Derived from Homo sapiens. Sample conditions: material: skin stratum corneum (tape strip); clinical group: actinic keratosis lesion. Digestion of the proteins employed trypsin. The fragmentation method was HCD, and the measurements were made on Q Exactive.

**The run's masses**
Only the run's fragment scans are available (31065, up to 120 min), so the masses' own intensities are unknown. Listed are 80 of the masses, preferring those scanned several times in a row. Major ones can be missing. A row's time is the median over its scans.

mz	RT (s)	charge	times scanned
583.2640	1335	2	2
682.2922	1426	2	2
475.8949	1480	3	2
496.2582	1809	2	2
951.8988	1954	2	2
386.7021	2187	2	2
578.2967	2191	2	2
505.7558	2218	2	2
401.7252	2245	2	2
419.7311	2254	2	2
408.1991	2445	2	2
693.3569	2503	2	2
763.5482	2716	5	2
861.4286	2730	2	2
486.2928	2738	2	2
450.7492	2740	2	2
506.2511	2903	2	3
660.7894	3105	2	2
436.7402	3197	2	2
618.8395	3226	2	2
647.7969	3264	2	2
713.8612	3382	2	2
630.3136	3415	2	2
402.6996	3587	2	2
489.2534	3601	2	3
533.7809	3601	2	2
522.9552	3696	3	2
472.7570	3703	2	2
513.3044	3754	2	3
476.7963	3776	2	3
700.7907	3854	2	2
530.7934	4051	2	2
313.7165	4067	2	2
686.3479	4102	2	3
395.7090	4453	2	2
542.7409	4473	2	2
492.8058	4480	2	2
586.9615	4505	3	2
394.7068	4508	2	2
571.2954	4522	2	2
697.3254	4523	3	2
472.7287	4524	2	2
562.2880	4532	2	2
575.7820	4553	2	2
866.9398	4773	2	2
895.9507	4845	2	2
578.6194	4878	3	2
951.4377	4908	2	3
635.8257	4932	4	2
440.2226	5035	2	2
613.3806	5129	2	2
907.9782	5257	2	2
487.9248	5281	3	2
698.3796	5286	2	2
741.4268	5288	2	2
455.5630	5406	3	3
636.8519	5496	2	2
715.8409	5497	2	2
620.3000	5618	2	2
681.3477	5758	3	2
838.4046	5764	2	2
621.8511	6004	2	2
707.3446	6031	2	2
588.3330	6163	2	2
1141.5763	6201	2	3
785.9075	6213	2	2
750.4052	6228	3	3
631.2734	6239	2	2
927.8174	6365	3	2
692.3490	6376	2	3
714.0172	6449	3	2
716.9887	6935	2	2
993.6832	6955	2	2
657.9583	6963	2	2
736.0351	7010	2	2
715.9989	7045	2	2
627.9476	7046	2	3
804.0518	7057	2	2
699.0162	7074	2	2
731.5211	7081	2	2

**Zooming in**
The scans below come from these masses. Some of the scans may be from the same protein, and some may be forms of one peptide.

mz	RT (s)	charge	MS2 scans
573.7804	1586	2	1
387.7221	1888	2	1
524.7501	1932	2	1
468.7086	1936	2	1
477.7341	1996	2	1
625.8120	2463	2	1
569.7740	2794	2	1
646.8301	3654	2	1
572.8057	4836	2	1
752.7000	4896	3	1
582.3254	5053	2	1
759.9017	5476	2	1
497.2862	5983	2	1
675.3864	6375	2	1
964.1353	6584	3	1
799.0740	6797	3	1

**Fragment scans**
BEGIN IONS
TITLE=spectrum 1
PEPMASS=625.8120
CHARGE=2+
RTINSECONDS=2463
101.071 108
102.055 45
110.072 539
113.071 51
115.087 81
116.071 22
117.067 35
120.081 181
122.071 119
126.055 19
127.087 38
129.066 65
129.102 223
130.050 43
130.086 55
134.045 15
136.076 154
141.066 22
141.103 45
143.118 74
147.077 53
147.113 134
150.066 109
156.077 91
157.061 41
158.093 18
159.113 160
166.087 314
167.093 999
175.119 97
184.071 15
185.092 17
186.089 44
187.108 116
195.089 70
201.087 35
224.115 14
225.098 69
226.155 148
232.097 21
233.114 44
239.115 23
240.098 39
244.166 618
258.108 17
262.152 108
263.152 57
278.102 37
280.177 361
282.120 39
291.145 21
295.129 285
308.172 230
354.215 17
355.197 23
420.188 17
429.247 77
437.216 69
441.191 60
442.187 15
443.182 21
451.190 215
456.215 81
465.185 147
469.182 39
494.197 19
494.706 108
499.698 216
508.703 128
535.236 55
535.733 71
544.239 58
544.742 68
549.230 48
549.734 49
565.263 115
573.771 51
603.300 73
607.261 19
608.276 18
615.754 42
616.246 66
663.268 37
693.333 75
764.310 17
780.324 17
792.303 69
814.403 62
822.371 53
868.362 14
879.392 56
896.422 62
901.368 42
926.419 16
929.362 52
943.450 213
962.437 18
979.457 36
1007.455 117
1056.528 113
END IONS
Sequences that fit:
1. H(cam)LEQQEGQPK	about even, 50%
2. (cam)-HLEQQEGQPK	about even, 40%
Fragment assignments for the first candidate: 147.113 = y1, 244.166 = y2, 429.247 = y4, 814.403 = y7, 943.450 = y8, 1056.528 = y9, 308.172 = b2, 437.216 = b3, 693.333 = b5, 822.371 = b6, 879.392 = b7, 1007.455 = b8, 129.102 = y1-H2O, 130.086 = y1-NH3, 226.155 = y2-H2O, 354.215 = y3-H2O, 355.197 = y3-NH3, 926.419 = y8-NH3, 544.239 = b9-NH3++, 167.093 = a1, 280.177 = a2, 979.457 = a8, 158.093 = int GQ-CO, 186.089 = int GQ, 240.098 = int EQ-H2O, 258.108 = int EQ, 101.071 = imm Q, 102.055 = imm E, 110.072 = imm H, 544.742 = b9-NH3++ iso1

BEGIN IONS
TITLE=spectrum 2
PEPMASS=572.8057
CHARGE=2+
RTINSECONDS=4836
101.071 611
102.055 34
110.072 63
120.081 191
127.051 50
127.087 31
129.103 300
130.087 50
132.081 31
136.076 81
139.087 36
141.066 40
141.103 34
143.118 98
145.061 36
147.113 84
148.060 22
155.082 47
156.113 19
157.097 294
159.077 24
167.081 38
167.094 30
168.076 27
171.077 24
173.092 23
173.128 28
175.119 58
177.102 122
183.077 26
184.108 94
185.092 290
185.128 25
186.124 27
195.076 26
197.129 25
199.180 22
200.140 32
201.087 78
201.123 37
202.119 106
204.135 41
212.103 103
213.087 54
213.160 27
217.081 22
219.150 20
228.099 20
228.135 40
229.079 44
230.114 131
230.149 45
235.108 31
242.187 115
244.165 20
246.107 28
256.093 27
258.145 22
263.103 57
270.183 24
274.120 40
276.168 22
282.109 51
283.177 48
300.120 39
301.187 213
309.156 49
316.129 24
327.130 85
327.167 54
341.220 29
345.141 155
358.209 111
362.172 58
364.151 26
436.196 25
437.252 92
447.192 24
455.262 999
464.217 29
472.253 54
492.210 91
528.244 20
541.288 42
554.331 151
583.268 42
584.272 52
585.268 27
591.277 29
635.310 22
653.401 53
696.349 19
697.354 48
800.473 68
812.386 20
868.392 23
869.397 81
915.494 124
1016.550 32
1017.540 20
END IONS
Sequences that fit:
1. (cam)-ATDFVVPGPGK	highly likely, 85%
2. other	less likely, 15%
Fragment assignments: 147.113 = y1, 204.135 = y2, 301.187 = y3, 358.209 = y4, 455.262 = y5, 228.135 = y5++, 554.331 = y6, 653.401 = y7, 800.473 = y8, 915.494 = y9, 1016.550 = y10, 230.114 = b2, 345.141 = b3, 492.210 = b4, 591.277 = b5, 129.103 = y1-H2O, 130.087 = y1-NH3, 186.124 = y2-H2O, 283.177 = y3-H2O, 212.103 = b2-H2O, 327.130 = b3-H2O, 101.071 = a1, 202.119 = a2, 464.217 = a4, 127.087 = int PG-CO, 155.082 = int PG, 197.129 = int VP, 217.081 = int TD, 235.108 = int DF-CO, 263.103 = int DF, 309.156 = int PGPG, 362.172 = int DFV, 364.151 = int TDF, 120.081 = imm F

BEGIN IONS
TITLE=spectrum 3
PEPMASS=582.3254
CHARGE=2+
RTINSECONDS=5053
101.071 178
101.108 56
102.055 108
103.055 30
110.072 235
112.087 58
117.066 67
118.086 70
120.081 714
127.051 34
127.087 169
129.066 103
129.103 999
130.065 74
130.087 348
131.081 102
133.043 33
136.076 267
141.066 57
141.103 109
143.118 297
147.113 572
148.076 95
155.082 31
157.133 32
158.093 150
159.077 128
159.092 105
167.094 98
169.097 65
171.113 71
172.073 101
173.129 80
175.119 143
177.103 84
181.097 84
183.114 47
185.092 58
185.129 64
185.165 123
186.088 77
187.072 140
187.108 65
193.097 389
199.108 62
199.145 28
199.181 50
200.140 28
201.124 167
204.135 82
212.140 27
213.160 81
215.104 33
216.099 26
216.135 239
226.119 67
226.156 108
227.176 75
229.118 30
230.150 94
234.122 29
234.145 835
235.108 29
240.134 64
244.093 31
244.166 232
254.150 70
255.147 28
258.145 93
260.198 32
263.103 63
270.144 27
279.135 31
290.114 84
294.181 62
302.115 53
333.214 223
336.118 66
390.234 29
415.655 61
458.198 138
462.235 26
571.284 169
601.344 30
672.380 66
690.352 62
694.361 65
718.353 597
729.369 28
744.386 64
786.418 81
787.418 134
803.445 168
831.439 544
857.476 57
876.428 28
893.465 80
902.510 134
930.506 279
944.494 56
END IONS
Sequences that fit:
1. (cam)-REDLFIVSK	about even, 55%
2. RE(cam)DLFIVSK	less likely, 10%
3. other	less likely, 35%
Fragment assignments for the first candidate: 147.113 = y1, 234.145 = y2, 333.214 = y3, 458.198 = b3, 571.284 = b4, 718.353 = b5, 831.439 = b6, 930.506 = b7, 129.103 = y1-H2O, 130.087 = y1-NH3, 216.135 = y2-H2O, 803.445 = a6, 902.510 = a7, 101.108 = imm K, 102.055 = imm E, 112.087 = imm R-NH3, 120.081 = imm F

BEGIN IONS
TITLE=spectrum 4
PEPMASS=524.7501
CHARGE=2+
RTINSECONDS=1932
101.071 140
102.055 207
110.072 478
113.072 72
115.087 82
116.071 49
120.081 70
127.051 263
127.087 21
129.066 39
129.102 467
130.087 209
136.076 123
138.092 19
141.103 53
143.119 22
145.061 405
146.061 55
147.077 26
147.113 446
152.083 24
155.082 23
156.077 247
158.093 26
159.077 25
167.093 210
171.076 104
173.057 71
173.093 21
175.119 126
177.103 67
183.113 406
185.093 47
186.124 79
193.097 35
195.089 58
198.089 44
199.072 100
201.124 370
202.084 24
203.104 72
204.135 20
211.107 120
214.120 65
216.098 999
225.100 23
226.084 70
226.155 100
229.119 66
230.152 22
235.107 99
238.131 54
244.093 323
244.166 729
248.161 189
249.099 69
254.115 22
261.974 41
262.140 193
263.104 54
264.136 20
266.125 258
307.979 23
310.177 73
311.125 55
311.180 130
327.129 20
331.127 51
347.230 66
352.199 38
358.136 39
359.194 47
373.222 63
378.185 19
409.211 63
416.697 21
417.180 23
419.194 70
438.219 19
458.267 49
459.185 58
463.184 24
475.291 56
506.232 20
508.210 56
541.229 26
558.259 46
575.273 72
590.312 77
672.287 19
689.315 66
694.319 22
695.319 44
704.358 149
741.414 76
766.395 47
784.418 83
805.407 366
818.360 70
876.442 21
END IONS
Sequences that fit:
1. (cam)-DATNDQVTK	highly likely, 85%
2. other	less likely, 15%
Fragment assignments: 147.113 = y1, 248.161 = y2, 347.230 = y3, 475.291 = y4, 590.312 = y5, 704.358 = y6, 805.407 = y7, 876.442 = y8, 173.057 = b1, 244.093 = b2, 459.185 = b4, 129.102 = y1-H2O, 130.087 = y1-NH3, 230.152 = y2-H2O, 458.267 = y4-NH3, 226.084 = b2-H2O, 327.129 = b3-H2O, 145.061 = a1, 216.098 = a2, 331.127 = int TND, 358.136 = int NDQ, 101.071 = imm Q

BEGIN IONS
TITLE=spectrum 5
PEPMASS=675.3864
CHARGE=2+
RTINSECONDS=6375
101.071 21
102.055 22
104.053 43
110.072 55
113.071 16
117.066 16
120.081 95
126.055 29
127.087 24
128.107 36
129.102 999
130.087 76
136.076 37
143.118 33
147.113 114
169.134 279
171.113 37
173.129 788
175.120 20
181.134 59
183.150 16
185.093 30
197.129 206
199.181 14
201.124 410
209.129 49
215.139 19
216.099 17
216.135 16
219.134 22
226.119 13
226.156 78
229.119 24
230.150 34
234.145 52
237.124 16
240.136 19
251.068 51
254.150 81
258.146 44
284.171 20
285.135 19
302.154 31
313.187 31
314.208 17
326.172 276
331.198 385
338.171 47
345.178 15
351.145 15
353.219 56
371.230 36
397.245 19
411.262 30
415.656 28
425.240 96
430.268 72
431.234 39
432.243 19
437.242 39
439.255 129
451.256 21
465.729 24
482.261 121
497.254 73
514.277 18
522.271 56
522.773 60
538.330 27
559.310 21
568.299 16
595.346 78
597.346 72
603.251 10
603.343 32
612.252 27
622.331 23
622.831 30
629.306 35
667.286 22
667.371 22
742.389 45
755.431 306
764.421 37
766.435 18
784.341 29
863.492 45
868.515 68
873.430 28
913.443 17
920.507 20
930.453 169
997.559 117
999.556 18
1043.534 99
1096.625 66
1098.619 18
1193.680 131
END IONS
Sequences that fit:
1. (cam)-VPVELPVEVPSK	highly likely, 90%
Fragment assignments: 147.113 = y1, 234.145 = y2, 331.198 = y3, 430.268 = y4, 559.310 = y5, 755.431 = y7, 868.515 = y8, 997.559 = y9, 1096.625 = y10, 1193.680 = y11, 597.346 = y11++, 254.150 = b2, 353.219 = b3, 482.261 = b4, 595.346 = b5, 920.507 = b8, 130.087 = y1-NH3, 216.135 = y2-H2O, 313.187 = y3-H2O, 1098.619 = b10-H2O, 129.102 = a1, 226.156 = a2, 326.172 = int PVE, 425.240 = int PVEV, 439.255 = int PVEL, 102.055 = imm E

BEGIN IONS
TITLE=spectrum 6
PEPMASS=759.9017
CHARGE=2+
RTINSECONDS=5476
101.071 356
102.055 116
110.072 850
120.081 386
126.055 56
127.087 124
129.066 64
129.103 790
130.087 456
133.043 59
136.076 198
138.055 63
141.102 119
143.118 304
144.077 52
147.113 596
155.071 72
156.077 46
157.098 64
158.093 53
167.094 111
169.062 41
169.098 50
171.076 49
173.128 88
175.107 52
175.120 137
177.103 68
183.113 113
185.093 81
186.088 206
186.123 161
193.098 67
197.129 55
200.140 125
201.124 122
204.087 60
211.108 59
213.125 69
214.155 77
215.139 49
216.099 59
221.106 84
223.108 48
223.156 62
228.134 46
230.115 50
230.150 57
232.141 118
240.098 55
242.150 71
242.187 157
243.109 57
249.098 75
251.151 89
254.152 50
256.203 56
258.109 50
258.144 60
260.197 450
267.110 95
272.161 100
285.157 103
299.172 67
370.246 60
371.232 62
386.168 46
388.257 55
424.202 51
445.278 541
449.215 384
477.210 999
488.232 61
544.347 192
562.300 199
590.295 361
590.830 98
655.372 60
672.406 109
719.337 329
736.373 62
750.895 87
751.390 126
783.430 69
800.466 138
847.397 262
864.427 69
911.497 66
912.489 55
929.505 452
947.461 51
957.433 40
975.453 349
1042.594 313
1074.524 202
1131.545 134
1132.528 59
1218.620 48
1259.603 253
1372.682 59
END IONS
Sequences that fit:
1. (pyro)-QVEHLEQQVGQLK	almost certain, 99%
Fragment assignments: 147.113 = y1, 260.197 = y2, 388.257 = y3, 445.278 = y4, 544.347 = y5, 672.406 = y6, 800.466 = y7, 929.505 = y8, 1042.594 = y9, 211.108 = b2, 477.210 = b4, 590.295 = b5, 719.337 = b6, 847.397 = b7, 424.202 = b7++, 975.453 = b8, 488.232 = b8++, 1074.524 = b9, 1131.545 = b10, 1259.603 = b11, 1372.682 = b12, 129.103 = y1-H2O, 130.087 = y1-NH3, 242.187 = y2-H2O, 370.246 = y3-H2O, 371.232 = y3-NH3, 911.497 = y8-H2O, 912.489 = y8-NH3, 193.098 = b2-H2O, 183.113 = a2, 449.215 = a4, 562.300 = a5, 947.461 = a8, 750.895 = precursor-H2O++, 751.390 = precursor-NH3++, 157.098 = int VG, 158.093 = int GQ-CO, 186.088 = int GQ, 200.140 = int QV-CO, 214.155 = int QL-CO, 223.156 = int HL-CO, 228.134 = int QV, 230.115 = int EQ-CO, 240.098 = int EQ-H2O, 242.150 = int QL, 249.098 = int EH-H2O, 251.151 = int HL, 258.109 = int EQ, 267.110 = int EH, 285.157 = int QVG, 299.172 = int GQL, 386.168 = int EQQ, 101.071 = imm Q, 102.055 = imm E, 110.072 = imm H

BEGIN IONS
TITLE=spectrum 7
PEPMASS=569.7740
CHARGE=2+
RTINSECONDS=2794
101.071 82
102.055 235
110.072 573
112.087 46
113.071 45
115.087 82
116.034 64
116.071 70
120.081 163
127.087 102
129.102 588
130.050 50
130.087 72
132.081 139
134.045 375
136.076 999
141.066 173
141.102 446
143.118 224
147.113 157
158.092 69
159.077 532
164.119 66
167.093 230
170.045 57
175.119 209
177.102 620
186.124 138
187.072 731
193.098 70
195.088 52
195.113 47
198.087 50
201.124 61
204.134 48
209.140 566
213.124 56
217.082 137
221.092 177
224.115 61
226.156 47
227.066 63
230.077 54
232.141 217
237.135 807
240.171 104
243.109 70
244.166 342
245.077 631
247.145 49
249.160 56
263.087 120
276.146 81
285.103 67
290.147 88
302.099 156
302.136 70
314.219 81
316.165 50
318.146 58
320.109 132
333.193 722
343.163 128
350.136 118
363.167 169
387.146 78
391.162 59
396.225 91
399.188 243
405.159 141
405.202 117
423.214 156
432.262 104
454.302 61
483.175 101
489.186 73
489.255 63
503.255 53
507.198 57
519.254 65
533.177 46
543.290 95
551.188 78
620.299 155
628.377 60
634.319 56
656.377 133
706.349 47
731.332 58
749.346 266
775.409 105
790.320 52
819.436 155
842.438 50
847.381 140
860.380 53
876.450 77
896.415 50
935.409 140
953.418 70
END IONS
Sequences that fit:
1. (cam)-KKNDIYGED	more likely than not, 80%
2. K(cam)KNDIYGED	less likely, 5%
3. other	less likely, 15%
Fragment assignments for the first candidate: 134.045 = y1, 263.087 = y2, 320.109 = y3, 483.175 = y4, 953.418 = y8, 186.124 = b1, 314.219 = b2, 543.290 = b4, 656.377 = b5, 819.436 = b6, 876.450 = b7, 503.255 = b8++, 116.034 = y1-H2O, 245.077 = y2-H2O, 302.099 = y3-H2O, 935.409 = y8-H2O, 628.377 = a5, 343.163 = int NDI, 350.136 = int YGE, 102.055 = imm E, 136.076 = imm Y

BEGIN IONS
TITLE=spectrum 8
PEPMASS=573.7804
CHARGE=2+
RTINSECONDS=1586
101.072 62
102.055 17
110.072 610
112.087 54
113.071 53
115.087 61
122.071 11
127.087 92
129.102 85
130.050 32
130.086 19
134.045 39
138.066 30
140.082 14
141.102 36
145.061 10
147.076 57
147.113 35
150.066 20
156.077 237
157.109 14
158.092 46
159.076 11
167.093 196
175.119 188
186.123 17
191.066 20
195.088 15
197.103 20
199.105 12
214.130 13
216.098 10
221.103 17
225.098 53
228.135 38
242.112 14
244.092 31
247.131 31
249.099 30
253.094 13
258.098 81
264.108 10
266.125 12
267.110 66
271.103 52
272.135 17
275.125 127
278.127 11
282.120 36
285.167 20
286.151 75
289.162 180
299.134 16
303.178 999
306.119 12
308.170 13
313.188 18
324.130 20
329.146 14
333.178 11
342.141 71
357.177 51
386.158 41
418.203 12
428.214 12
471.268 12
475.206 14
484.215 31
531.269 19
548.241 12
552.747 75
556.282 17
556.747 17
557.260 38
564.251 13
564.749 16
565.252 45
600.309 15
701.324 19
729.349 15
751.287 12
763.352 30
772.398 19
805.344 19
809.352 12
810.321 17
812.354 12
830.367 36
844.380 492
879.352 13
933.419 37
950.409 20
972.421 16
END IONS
Sequences that fit:
1. (cam)-RKEEEDQR	more likely than not, 80%
2. other	less likely, 20%
Fragment assignments: 175.119 = y1, 303.178 = y2, 418.203 = y3, 805.344 = y6, 933.419 = y7, 214.130 = b1, 471.268 = b3, 600.309 = b4, 729.349 = b5, 844.380 = b6, 157.109 = y1-H2O, 158.092 = y1-NH3, 285.167 = y2-H2O, 286.151 = y2-NH3, 101.072 = imm Q, 102.055 = imm E, 112.087 = imm R-NH3

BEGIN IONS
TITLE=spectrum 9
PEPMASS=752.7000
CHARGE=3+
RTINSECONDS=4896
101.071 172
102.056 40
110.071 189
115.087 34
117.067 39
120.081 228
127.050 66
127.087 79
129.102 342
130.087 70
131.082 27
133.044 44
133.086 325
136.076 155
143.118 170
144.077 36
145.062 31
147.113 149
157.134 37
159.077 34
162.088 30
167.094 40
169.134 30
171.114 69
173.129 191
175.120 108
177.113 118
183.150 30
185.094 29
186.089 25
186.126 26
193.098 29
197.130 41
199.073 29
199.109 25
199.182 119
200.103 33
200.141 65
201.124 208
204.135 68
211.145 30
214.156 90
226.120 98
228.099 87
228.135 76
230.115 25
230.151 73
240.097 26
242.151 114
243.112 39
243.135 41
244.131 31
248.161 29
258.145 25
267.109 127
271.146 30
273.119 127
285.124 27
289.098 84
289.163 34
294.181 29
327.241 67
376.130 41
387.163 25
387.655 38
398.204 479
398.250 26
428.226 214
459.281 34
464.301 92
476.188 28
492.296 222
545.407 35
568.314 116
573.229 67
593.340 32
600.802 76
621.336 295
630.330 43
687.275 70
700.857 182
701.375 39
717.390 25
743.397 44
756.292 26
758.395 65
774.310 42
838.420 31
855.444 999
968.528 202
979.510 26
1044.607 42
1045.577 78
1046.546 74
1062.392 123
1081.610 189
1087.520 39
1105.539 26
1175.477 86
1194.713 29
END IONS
Sequences that fit:
1. (cam)-NTNDANSC(cam)QIIIPQNQVNR	more likely than not, 70%
2. other	less likely, 30%
Fragment assignments: 175.120 = y1, 289.163 = y2, 630.330 = y5, 758.395 = y6, 855.444 = y7, 428.226 = y7++, 968.528 = y8, 1081.610 = y9, 1194.713 = y10, 273.119 = b2, 387.163 = b3, 573.229 = b5, 687.275 = b6, 774.310 = b7, 1062.392 = b9, 1175.477 = b10, 838.420 = y7-NH3, 756.292 = b7-H2O, 144.077 = a1, 376.130 = int SC(cam)Q, 101.071 = imm Q, 133.044 = imm C(cam)

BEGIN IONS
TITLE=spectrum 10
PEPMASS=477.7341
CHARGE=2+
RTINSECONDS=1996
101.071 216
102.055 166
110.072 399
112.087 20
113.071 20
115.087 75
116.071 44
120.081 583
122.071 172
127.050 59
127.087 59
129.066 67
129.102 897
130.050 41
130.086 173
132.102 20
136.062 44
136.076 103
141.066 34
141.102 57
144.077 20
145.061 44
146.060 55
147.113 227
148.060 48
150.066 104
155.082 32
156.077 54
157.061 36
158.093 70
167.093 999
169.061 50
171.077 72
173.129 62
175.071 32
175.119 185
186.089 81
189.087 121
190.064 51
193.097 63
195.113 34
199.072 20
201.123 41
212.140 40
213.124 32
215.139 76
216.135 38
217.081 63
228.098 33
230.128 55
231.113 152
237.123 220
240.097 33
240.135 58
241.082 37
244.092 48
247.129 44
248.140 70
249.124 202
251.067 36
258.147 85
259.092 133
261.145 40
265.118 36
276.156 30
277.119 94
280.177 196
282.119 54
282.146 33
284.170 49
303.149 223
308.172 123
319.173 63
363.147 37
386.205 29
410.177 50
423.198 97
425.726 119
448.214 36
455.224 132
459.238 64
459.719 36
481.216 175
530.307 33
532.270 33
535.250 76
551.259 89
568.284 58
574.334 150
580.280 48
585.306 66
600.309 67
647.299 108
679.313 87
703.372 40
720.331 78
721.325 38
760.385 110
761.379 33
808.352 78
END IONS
Sequences that fit:
1. H(cam)LDQQEK	about even, 50%
2. (cam)-HLDQQEK	about even, 40%
Fragment assignments for the first candidate: 147.113 = y1, 276.156 = y2, 532.270 = y4, 647.299 = y5, 760.385 = y6, 308.172 = b2, 423.198 = b3, 551.259 = b4, 679.313 = b5, 808.352 = b6, 129.102 = y1-H2O, 130.086 = y1-NH3, 258.147 = y2-H2O, 386.205 = y3-H2O, 167.093 = a1, 280.177 = a2, 101.071 = imm Q, 102.055 = imm E, 110.072 = imm H

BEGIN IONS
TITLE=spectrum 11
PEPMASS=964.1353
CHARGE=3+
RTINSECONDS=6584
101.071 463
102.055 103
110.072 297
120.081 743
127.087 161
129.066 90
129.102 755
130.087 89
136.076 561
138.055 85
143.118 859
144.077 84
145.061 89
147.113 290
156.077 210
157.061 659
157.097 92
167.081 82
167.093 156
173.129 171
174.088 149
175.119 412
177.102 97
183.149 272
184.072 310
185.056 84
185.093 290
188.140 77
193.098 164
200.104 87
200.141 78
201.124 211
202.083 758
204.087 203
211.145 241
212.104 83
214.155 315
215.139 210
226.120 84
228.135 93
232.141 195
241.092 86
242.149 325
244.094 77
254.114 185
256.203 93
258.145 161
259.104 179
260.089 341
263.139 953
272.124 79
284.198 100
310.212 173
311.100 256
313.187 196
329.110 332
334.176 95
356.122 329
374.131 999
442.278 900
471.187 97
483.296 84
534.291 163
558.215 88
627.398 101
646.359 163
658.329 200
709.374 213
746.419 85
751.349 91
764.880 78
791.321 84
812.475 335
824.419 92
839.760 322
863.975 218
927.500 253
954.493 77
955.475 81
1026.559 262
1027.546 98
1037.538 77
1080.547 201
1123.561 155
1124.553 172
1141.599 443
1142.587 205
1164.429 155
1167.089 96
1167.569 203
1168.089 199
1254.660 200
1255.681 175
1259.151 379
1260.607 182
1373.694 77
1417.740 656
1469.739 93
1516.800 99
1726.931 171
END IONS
Sequences that fit:
1. (cam)-GSGDPSSSSSSGNPLVYLDVDANGKPLGR	more likely than not, 75%
2. other	less likely, 25%
Fragment assignments: 175.119 = y1, 232.141 = y2, 442.278 = y4, 627.398 = y6, 812.475 = y8, 927.500 = y9, 1026.559 = y10, 1141.599 = y11, 1254.660 = y12, 1417.740 = y13, 709.374 = y13++, 1516.800 = y14, 1726.931 = y16, 863.975 = y16++, 1123.561 = y22++, 1167.089 = y23++, 1259.151 = y25++, 202.083 = b2, 259.104 = b3, 374.131 = b4, 471.187 = b5, 558.215 = b6, 1164.429 = b13, 1124.553 = y11-NH3, 1027.546 = y20-H2O++, 184.072 = b2-H2O, 241.092 = b3-H2O, 356.122 = b4-H2O, 174.088 = a2, 254.114 = int PSS-H2O, 260.089 = int SGD, 272.124 = int PSS, 310.212 = int PLV, 136.076 = imm Y

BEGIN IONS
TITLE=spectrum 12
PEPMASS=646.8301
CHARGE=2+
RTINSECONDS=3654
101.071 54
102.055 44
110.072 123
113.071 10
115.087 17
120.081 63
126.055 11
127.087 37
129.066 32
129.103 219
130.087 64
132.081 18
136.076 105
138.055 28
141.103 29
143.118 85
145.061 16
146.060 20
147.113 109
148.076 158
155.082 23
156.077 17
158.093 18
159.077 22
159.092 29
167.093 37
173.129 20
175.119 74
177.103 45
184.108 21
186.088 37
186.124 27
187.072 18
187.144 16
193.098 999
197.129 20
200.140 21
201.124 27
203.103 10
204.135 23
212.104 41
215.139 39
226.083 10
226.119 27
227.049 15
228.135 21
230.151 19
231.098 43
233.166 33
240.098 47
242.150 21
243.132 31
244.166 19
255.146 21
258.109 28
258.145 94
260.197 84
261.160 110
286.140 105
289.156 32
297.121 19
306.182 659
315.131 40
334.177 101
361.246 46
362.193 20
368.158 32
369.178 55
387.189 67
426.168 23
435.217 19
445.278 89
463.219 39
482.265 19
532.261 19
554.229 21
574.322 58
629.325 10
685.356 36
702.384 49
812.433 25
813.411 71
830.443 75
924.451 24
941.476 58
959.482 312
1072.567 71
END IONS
Sequences that fit:
1. (cam)-YLEQQEGQLK	highly likely, 85%
2. other	less likely, 15%
Fragment assignments: 147.113 = y1, 260.197 = y2, 445.278 = y4, 574.322 = y5, 702.384 = y6, 830.443 = y7, 959.482 = y8, 1072.567 = y9, 334.177 = b2, 463.219 = b3, 129.103 = y1-H2O, 130.087 = y1-NH3, 685.356 = y6-NH3, 812.433 = y7-H2O, 813.411 = y7-NH3, 941.476 = y8-H2O, 193.098 = a1, 306.182 = a2, 158.093 = int GQ-CO, 159.077 = int EG-CO, 186.088 = int GQ, 187.072 = int EG, 215.139 = int LE-CO, 240.098 = int EQ-H2O, 242.150 = int QL, 243.132 = int LE, 258.109 = int EQ, 297.121 = int QEG-H2O, 315.131 = int QEG, 101.071 = imm Q, 102.055 = imm E, 136.076 = imm Y

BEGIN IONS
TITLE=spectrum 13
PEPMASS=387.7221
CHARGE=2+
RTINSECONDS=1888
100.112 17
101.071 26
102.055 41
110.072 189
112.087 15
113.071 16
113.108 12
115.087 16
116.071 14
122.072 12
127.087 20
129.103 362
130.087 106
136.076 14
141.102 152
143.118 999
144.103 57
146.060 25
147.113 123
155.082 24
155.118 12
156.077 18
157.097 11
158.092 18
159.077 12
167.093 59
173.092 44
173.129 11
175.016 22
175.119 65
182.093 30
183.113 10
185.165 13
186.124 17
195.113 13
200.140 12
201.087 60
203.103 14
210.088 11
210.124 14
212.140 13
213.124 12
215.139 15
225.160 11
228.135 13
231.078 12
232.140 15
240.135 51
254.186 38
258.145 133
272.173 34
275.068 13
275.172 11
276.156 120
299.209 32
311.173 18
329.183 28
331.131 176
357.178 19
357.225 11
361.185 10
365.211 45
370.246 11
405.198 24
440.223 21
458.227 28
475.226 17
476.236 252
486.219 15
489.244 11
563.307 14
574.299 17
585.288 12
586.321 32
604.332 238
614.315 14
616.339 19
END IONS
Sequences that fit:
1. LGKAEEK	highly likely, 95%
Fragment assignments: 147.113 = y1, 276.156 = y2, 405.198 = y3, 476.236 = y4, 604.332 = y5, 299.209 = b3, 370.246 = b4, 129.103 = y1-H2O, 130.087 = y1-NH3, 258.145 = y2-H2O, 458.227 = y4-H2O, 586.321 = y5-H2O, 143.118 = a2, 173.092 = int AE-CO, 186.124 = int GK, 200.140 = int KA, 201.087 = int AE, 311.173 = int KAE-H2O, 329.183 = int KAE, 102.055 = imm E

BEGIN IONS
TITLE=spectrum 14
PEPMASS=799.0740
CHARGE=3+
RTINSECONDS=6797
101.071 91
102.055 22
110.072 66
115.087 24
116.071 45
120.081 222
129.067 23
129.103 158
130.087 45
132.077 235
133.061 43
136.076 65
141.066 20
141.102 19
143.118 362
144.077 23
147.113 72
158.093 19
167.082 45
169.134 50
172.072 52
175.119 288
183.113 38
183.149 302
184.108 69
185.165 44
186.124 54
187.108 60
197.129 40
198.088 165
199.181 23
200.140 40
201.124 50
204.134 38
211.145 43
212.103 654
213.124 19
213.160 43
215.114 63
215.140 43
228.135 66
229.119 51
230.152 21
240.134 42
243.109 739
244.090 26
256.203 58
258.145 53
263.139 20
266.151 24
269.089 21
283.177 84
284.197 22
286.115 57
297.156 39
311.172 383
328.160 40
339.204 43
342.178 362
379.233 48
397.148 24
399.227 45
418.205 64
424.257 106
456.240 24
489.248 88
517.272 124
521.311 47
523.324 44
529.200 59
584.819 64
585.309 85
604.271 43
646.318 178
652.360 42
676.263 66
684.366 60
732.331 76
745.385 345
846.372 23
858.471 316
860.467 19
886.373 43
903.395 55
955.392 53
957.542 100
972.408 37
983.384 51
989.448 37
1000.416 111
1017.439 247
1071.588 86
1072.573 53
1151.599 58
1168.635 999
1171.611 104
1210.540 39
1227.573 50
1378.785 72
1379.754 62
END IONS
Sequences that fit:
1. (cam)-GQVFDQNGNPLPNVIVEVQDR	more likely than not, 70%
2. other	less likely, 30%
Fragment assignments: 175.119 = y1, 418.205 = y3, 517.272 = y4, 646.318 = y5, 745.385 = y6, 858.471 = y7, 957.542 = y8, 1071.588 = y9, 1168.635 = y10, 584.819 = y10++, 1378.785 = y12, 243.109 = b2, 342.178 = b3, 489.248 = b4, 604.271 = b5, 732.331 = b6, 846.372 = b7, 903.395 = b8, 1017.439 = b9, 1227.573 = b11, 158.093 = y1-NH3, 1151.599 = y10-NH3, 886.373 = b8-NH3, 1000.416 = b9-NH3, 1210.540 = b11-NH3, 215.114 = a2, 989.448 = a9, 144.077 = int NG-CO, 172.072 = int NG, 183.149 = int PL-CO, 184.108 = int NP-CO, 185.165 = int VI-CO, 200.140 = int QV-CO, 201.124 = int VE-CO, 211.145 = int PL, 212.103 = int NP, 213.160 = int VI, 228.135 = int QV, 229.119 = int VE, 286.115 = int NGN, 311.172 = int PNV, 424.257 = int LPNV, 521.311 = int PLPNV, 523.324 = int PNVIV, 101.071 = imm Q, 102.055 = imm E, 120.081 = imm F

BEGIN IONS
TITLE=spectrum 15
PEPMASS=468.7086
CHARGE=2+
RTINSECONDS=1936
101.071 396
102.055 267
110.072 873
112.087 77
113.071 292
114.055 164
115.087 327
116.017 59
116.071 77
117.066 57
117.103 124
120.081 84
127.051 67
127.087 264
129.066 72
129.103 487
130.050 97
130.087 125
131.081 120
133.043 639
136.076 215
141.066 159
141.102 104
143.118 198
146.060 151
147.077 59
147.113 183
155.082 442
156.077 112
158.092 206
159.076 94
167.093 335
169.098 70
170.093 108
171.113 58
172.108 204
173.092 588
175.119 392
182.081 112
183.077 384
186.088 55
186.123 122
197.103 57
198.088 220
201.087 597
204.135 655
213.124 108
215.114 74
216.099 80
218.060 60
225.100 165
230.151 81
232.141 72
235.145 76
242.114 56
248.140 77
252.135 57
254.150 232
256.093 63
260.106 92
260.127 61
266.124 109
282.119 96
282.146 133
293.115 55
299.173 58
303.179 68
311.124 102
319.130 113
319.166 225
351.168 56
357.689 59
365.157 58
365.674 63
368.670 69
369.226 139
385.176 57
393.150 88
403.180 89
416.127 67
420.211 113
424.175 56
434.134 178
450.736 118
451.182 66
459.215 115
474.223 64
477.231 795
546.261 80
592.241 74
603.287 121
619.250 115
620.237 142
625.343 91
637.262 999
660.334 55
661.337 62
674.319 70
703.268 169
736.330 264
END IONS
Sequences that fit:
1. EAVC(cam)GTDGK	almost certain, 99%
Fragment assignments: 147.113 = y1, 204.135 = y2, 319.166 = y3, 420.211 = y4, 477.231 = y5, 637.262 = y6, 736.330 = y7, 368.670 = y7++, 201.087 = b2, 129.103 = y1-H2O, 130.087 = y1-NH3, 186.123 = y2-H2O, 403.180 = y4-NH3, 619.250 = y6-H2O, 620.237 = y6-NH3, 183.077 = b2-H2O, 282.146 = b3-H2O, 102.055 = a1, 173.092 = a2, 434.134 = int C(cam)GTD, 133.043 = imm C(cam)

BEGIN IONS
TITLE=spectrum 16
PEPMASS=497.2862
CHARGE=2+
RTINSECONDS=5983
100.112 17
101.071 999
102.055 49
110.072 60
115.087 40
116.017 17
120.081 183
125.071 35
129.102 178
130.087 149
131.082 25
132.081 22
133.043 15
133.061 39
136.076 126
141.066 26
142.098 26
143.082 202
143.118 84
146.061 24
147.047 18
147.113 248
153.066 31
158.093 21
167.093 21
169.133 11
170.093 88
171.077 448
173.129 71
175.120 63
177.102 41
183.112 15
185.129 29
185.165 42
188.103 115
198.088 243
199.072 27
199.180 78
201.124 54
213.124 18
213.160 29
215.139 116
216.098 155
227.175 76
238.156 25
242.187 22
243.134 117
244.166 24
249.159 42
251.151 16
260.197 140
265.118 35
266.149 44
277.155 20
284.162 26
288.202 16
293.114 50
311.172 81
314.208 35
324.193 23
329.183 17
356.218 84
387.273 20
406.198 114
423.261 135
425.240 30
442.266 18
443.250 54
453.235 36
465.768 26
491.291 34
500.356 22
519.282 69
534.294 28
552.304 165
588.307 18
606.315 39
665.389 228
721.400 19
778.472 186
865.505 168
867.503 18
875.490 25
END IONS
Sequences that fit:
1. (cam)-ASLIEYIK	highly likely, 85%
2. other	less likely, 15%
Fragment assignments: 147.113 = y1, 260.197 = y2, 423.261 = y3, 552.304 = y4, 665.389 = y5, 778.472 = y6, 865.505 = y7, 216.098 = b2, 329.183 = b3, 442.266 = b4, 129.102 = y1-H2O, 130.087 = y1-NH3, 242.187 = y2-H2O, 534.294 = y4-H2O, 324.193 = y5-H2O++, 198.088 = b2-H2O, 311.172 = b3-H2O, 101.071 = a1, 188.103 = a2, 173.129 = int SL-CO, 183.112 = int SL-H2O, 199.180 = int LI-CO, 201.124 = int SL, 215.139 = int IE-CO, 227.175 = int LI, 243.134 = int IE, 249.159 = int YI-CO, 265.118 = int EY-CO, 277.155 = int YI, 293.114 = int EY, 314.208 = int SLI, 356.218 = int LIE, 406.198 = int IEY, 443.250 = int SLIE, 519.282 = int LIEY, 102.055 = imm E, 136.076 = imm Y

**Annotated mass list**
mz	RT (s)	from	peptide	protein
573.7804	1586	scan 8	(cam)-RKEEEDQR (uncertain)	SPINK5, if the peptide is right
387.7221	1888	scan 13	LGKAEEK	SPINK5
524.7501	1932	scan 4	(cam)-DATNDQVTK	IDH1
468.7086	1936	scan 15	EAVC(cam)GTDGK	SPINK5
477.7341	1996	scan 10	H(cam)LDQQEK (site uncertain)	IVL
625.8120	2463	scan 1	H(cam)LEQQEGQPK (site uncertain)	IVL
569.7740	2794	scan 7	(cam)-KKNDIYGED (site uncertain)	GDI2
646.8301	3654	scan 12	(cam)-YLEQQEGQLK	IVL
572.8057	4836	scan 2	(cam)-ATDFVVPGPGK	IDH1
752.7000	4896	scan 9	(cam)-NTNDANSC(cam)QIIIPQNQVNR (uncertain)	GDI2 (or a close relative), if the peptide is right
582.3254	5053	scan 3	(cam)-REDLFIVSK (uncertain)	AKR1B10 (or a close relative), if the peptide is right
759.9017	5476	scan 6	(pyro)-QVEHLEQQVGQLK	IVL
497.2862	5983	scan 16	(cam)-ASLIEYIK	CPM
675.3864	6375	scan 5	(cam)-VPVELPVEVPSK	IVL
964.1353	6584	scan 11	(cam)-GSGDPSSSSSSGNPLVYLDVDANGKPLGR (uncertain)	PPIF, if the peptide is right
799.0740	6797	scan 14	(cam)-GQVFDQNGNPLPNVIVEVQDR (uncertain)	CPM, if the peptide is right

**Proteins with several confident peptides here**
- Scans 1, 5, 6, 10 and 12: 5 peptides of Involucrin (IVL, P07476). These scans cover residues 47-58, 285-301, 315-324 and 419-431 of its 585 residues.
- Scans 2 and 4: 2 peptides of Isocitrate dehydrogenase [NADP] cytoplasmic (IDH1, O75874). These scans cover residues 50-58 and 141-151 of its 414 residues.
- Scans 13 and 15: 2 peptides of Serine protease inhibitor Kazal-type 5 (SPINK5, Q9NQ38). These scans cover residues 116-124 and 280-286 of its 1064 residues. Scan 8 may belong here too.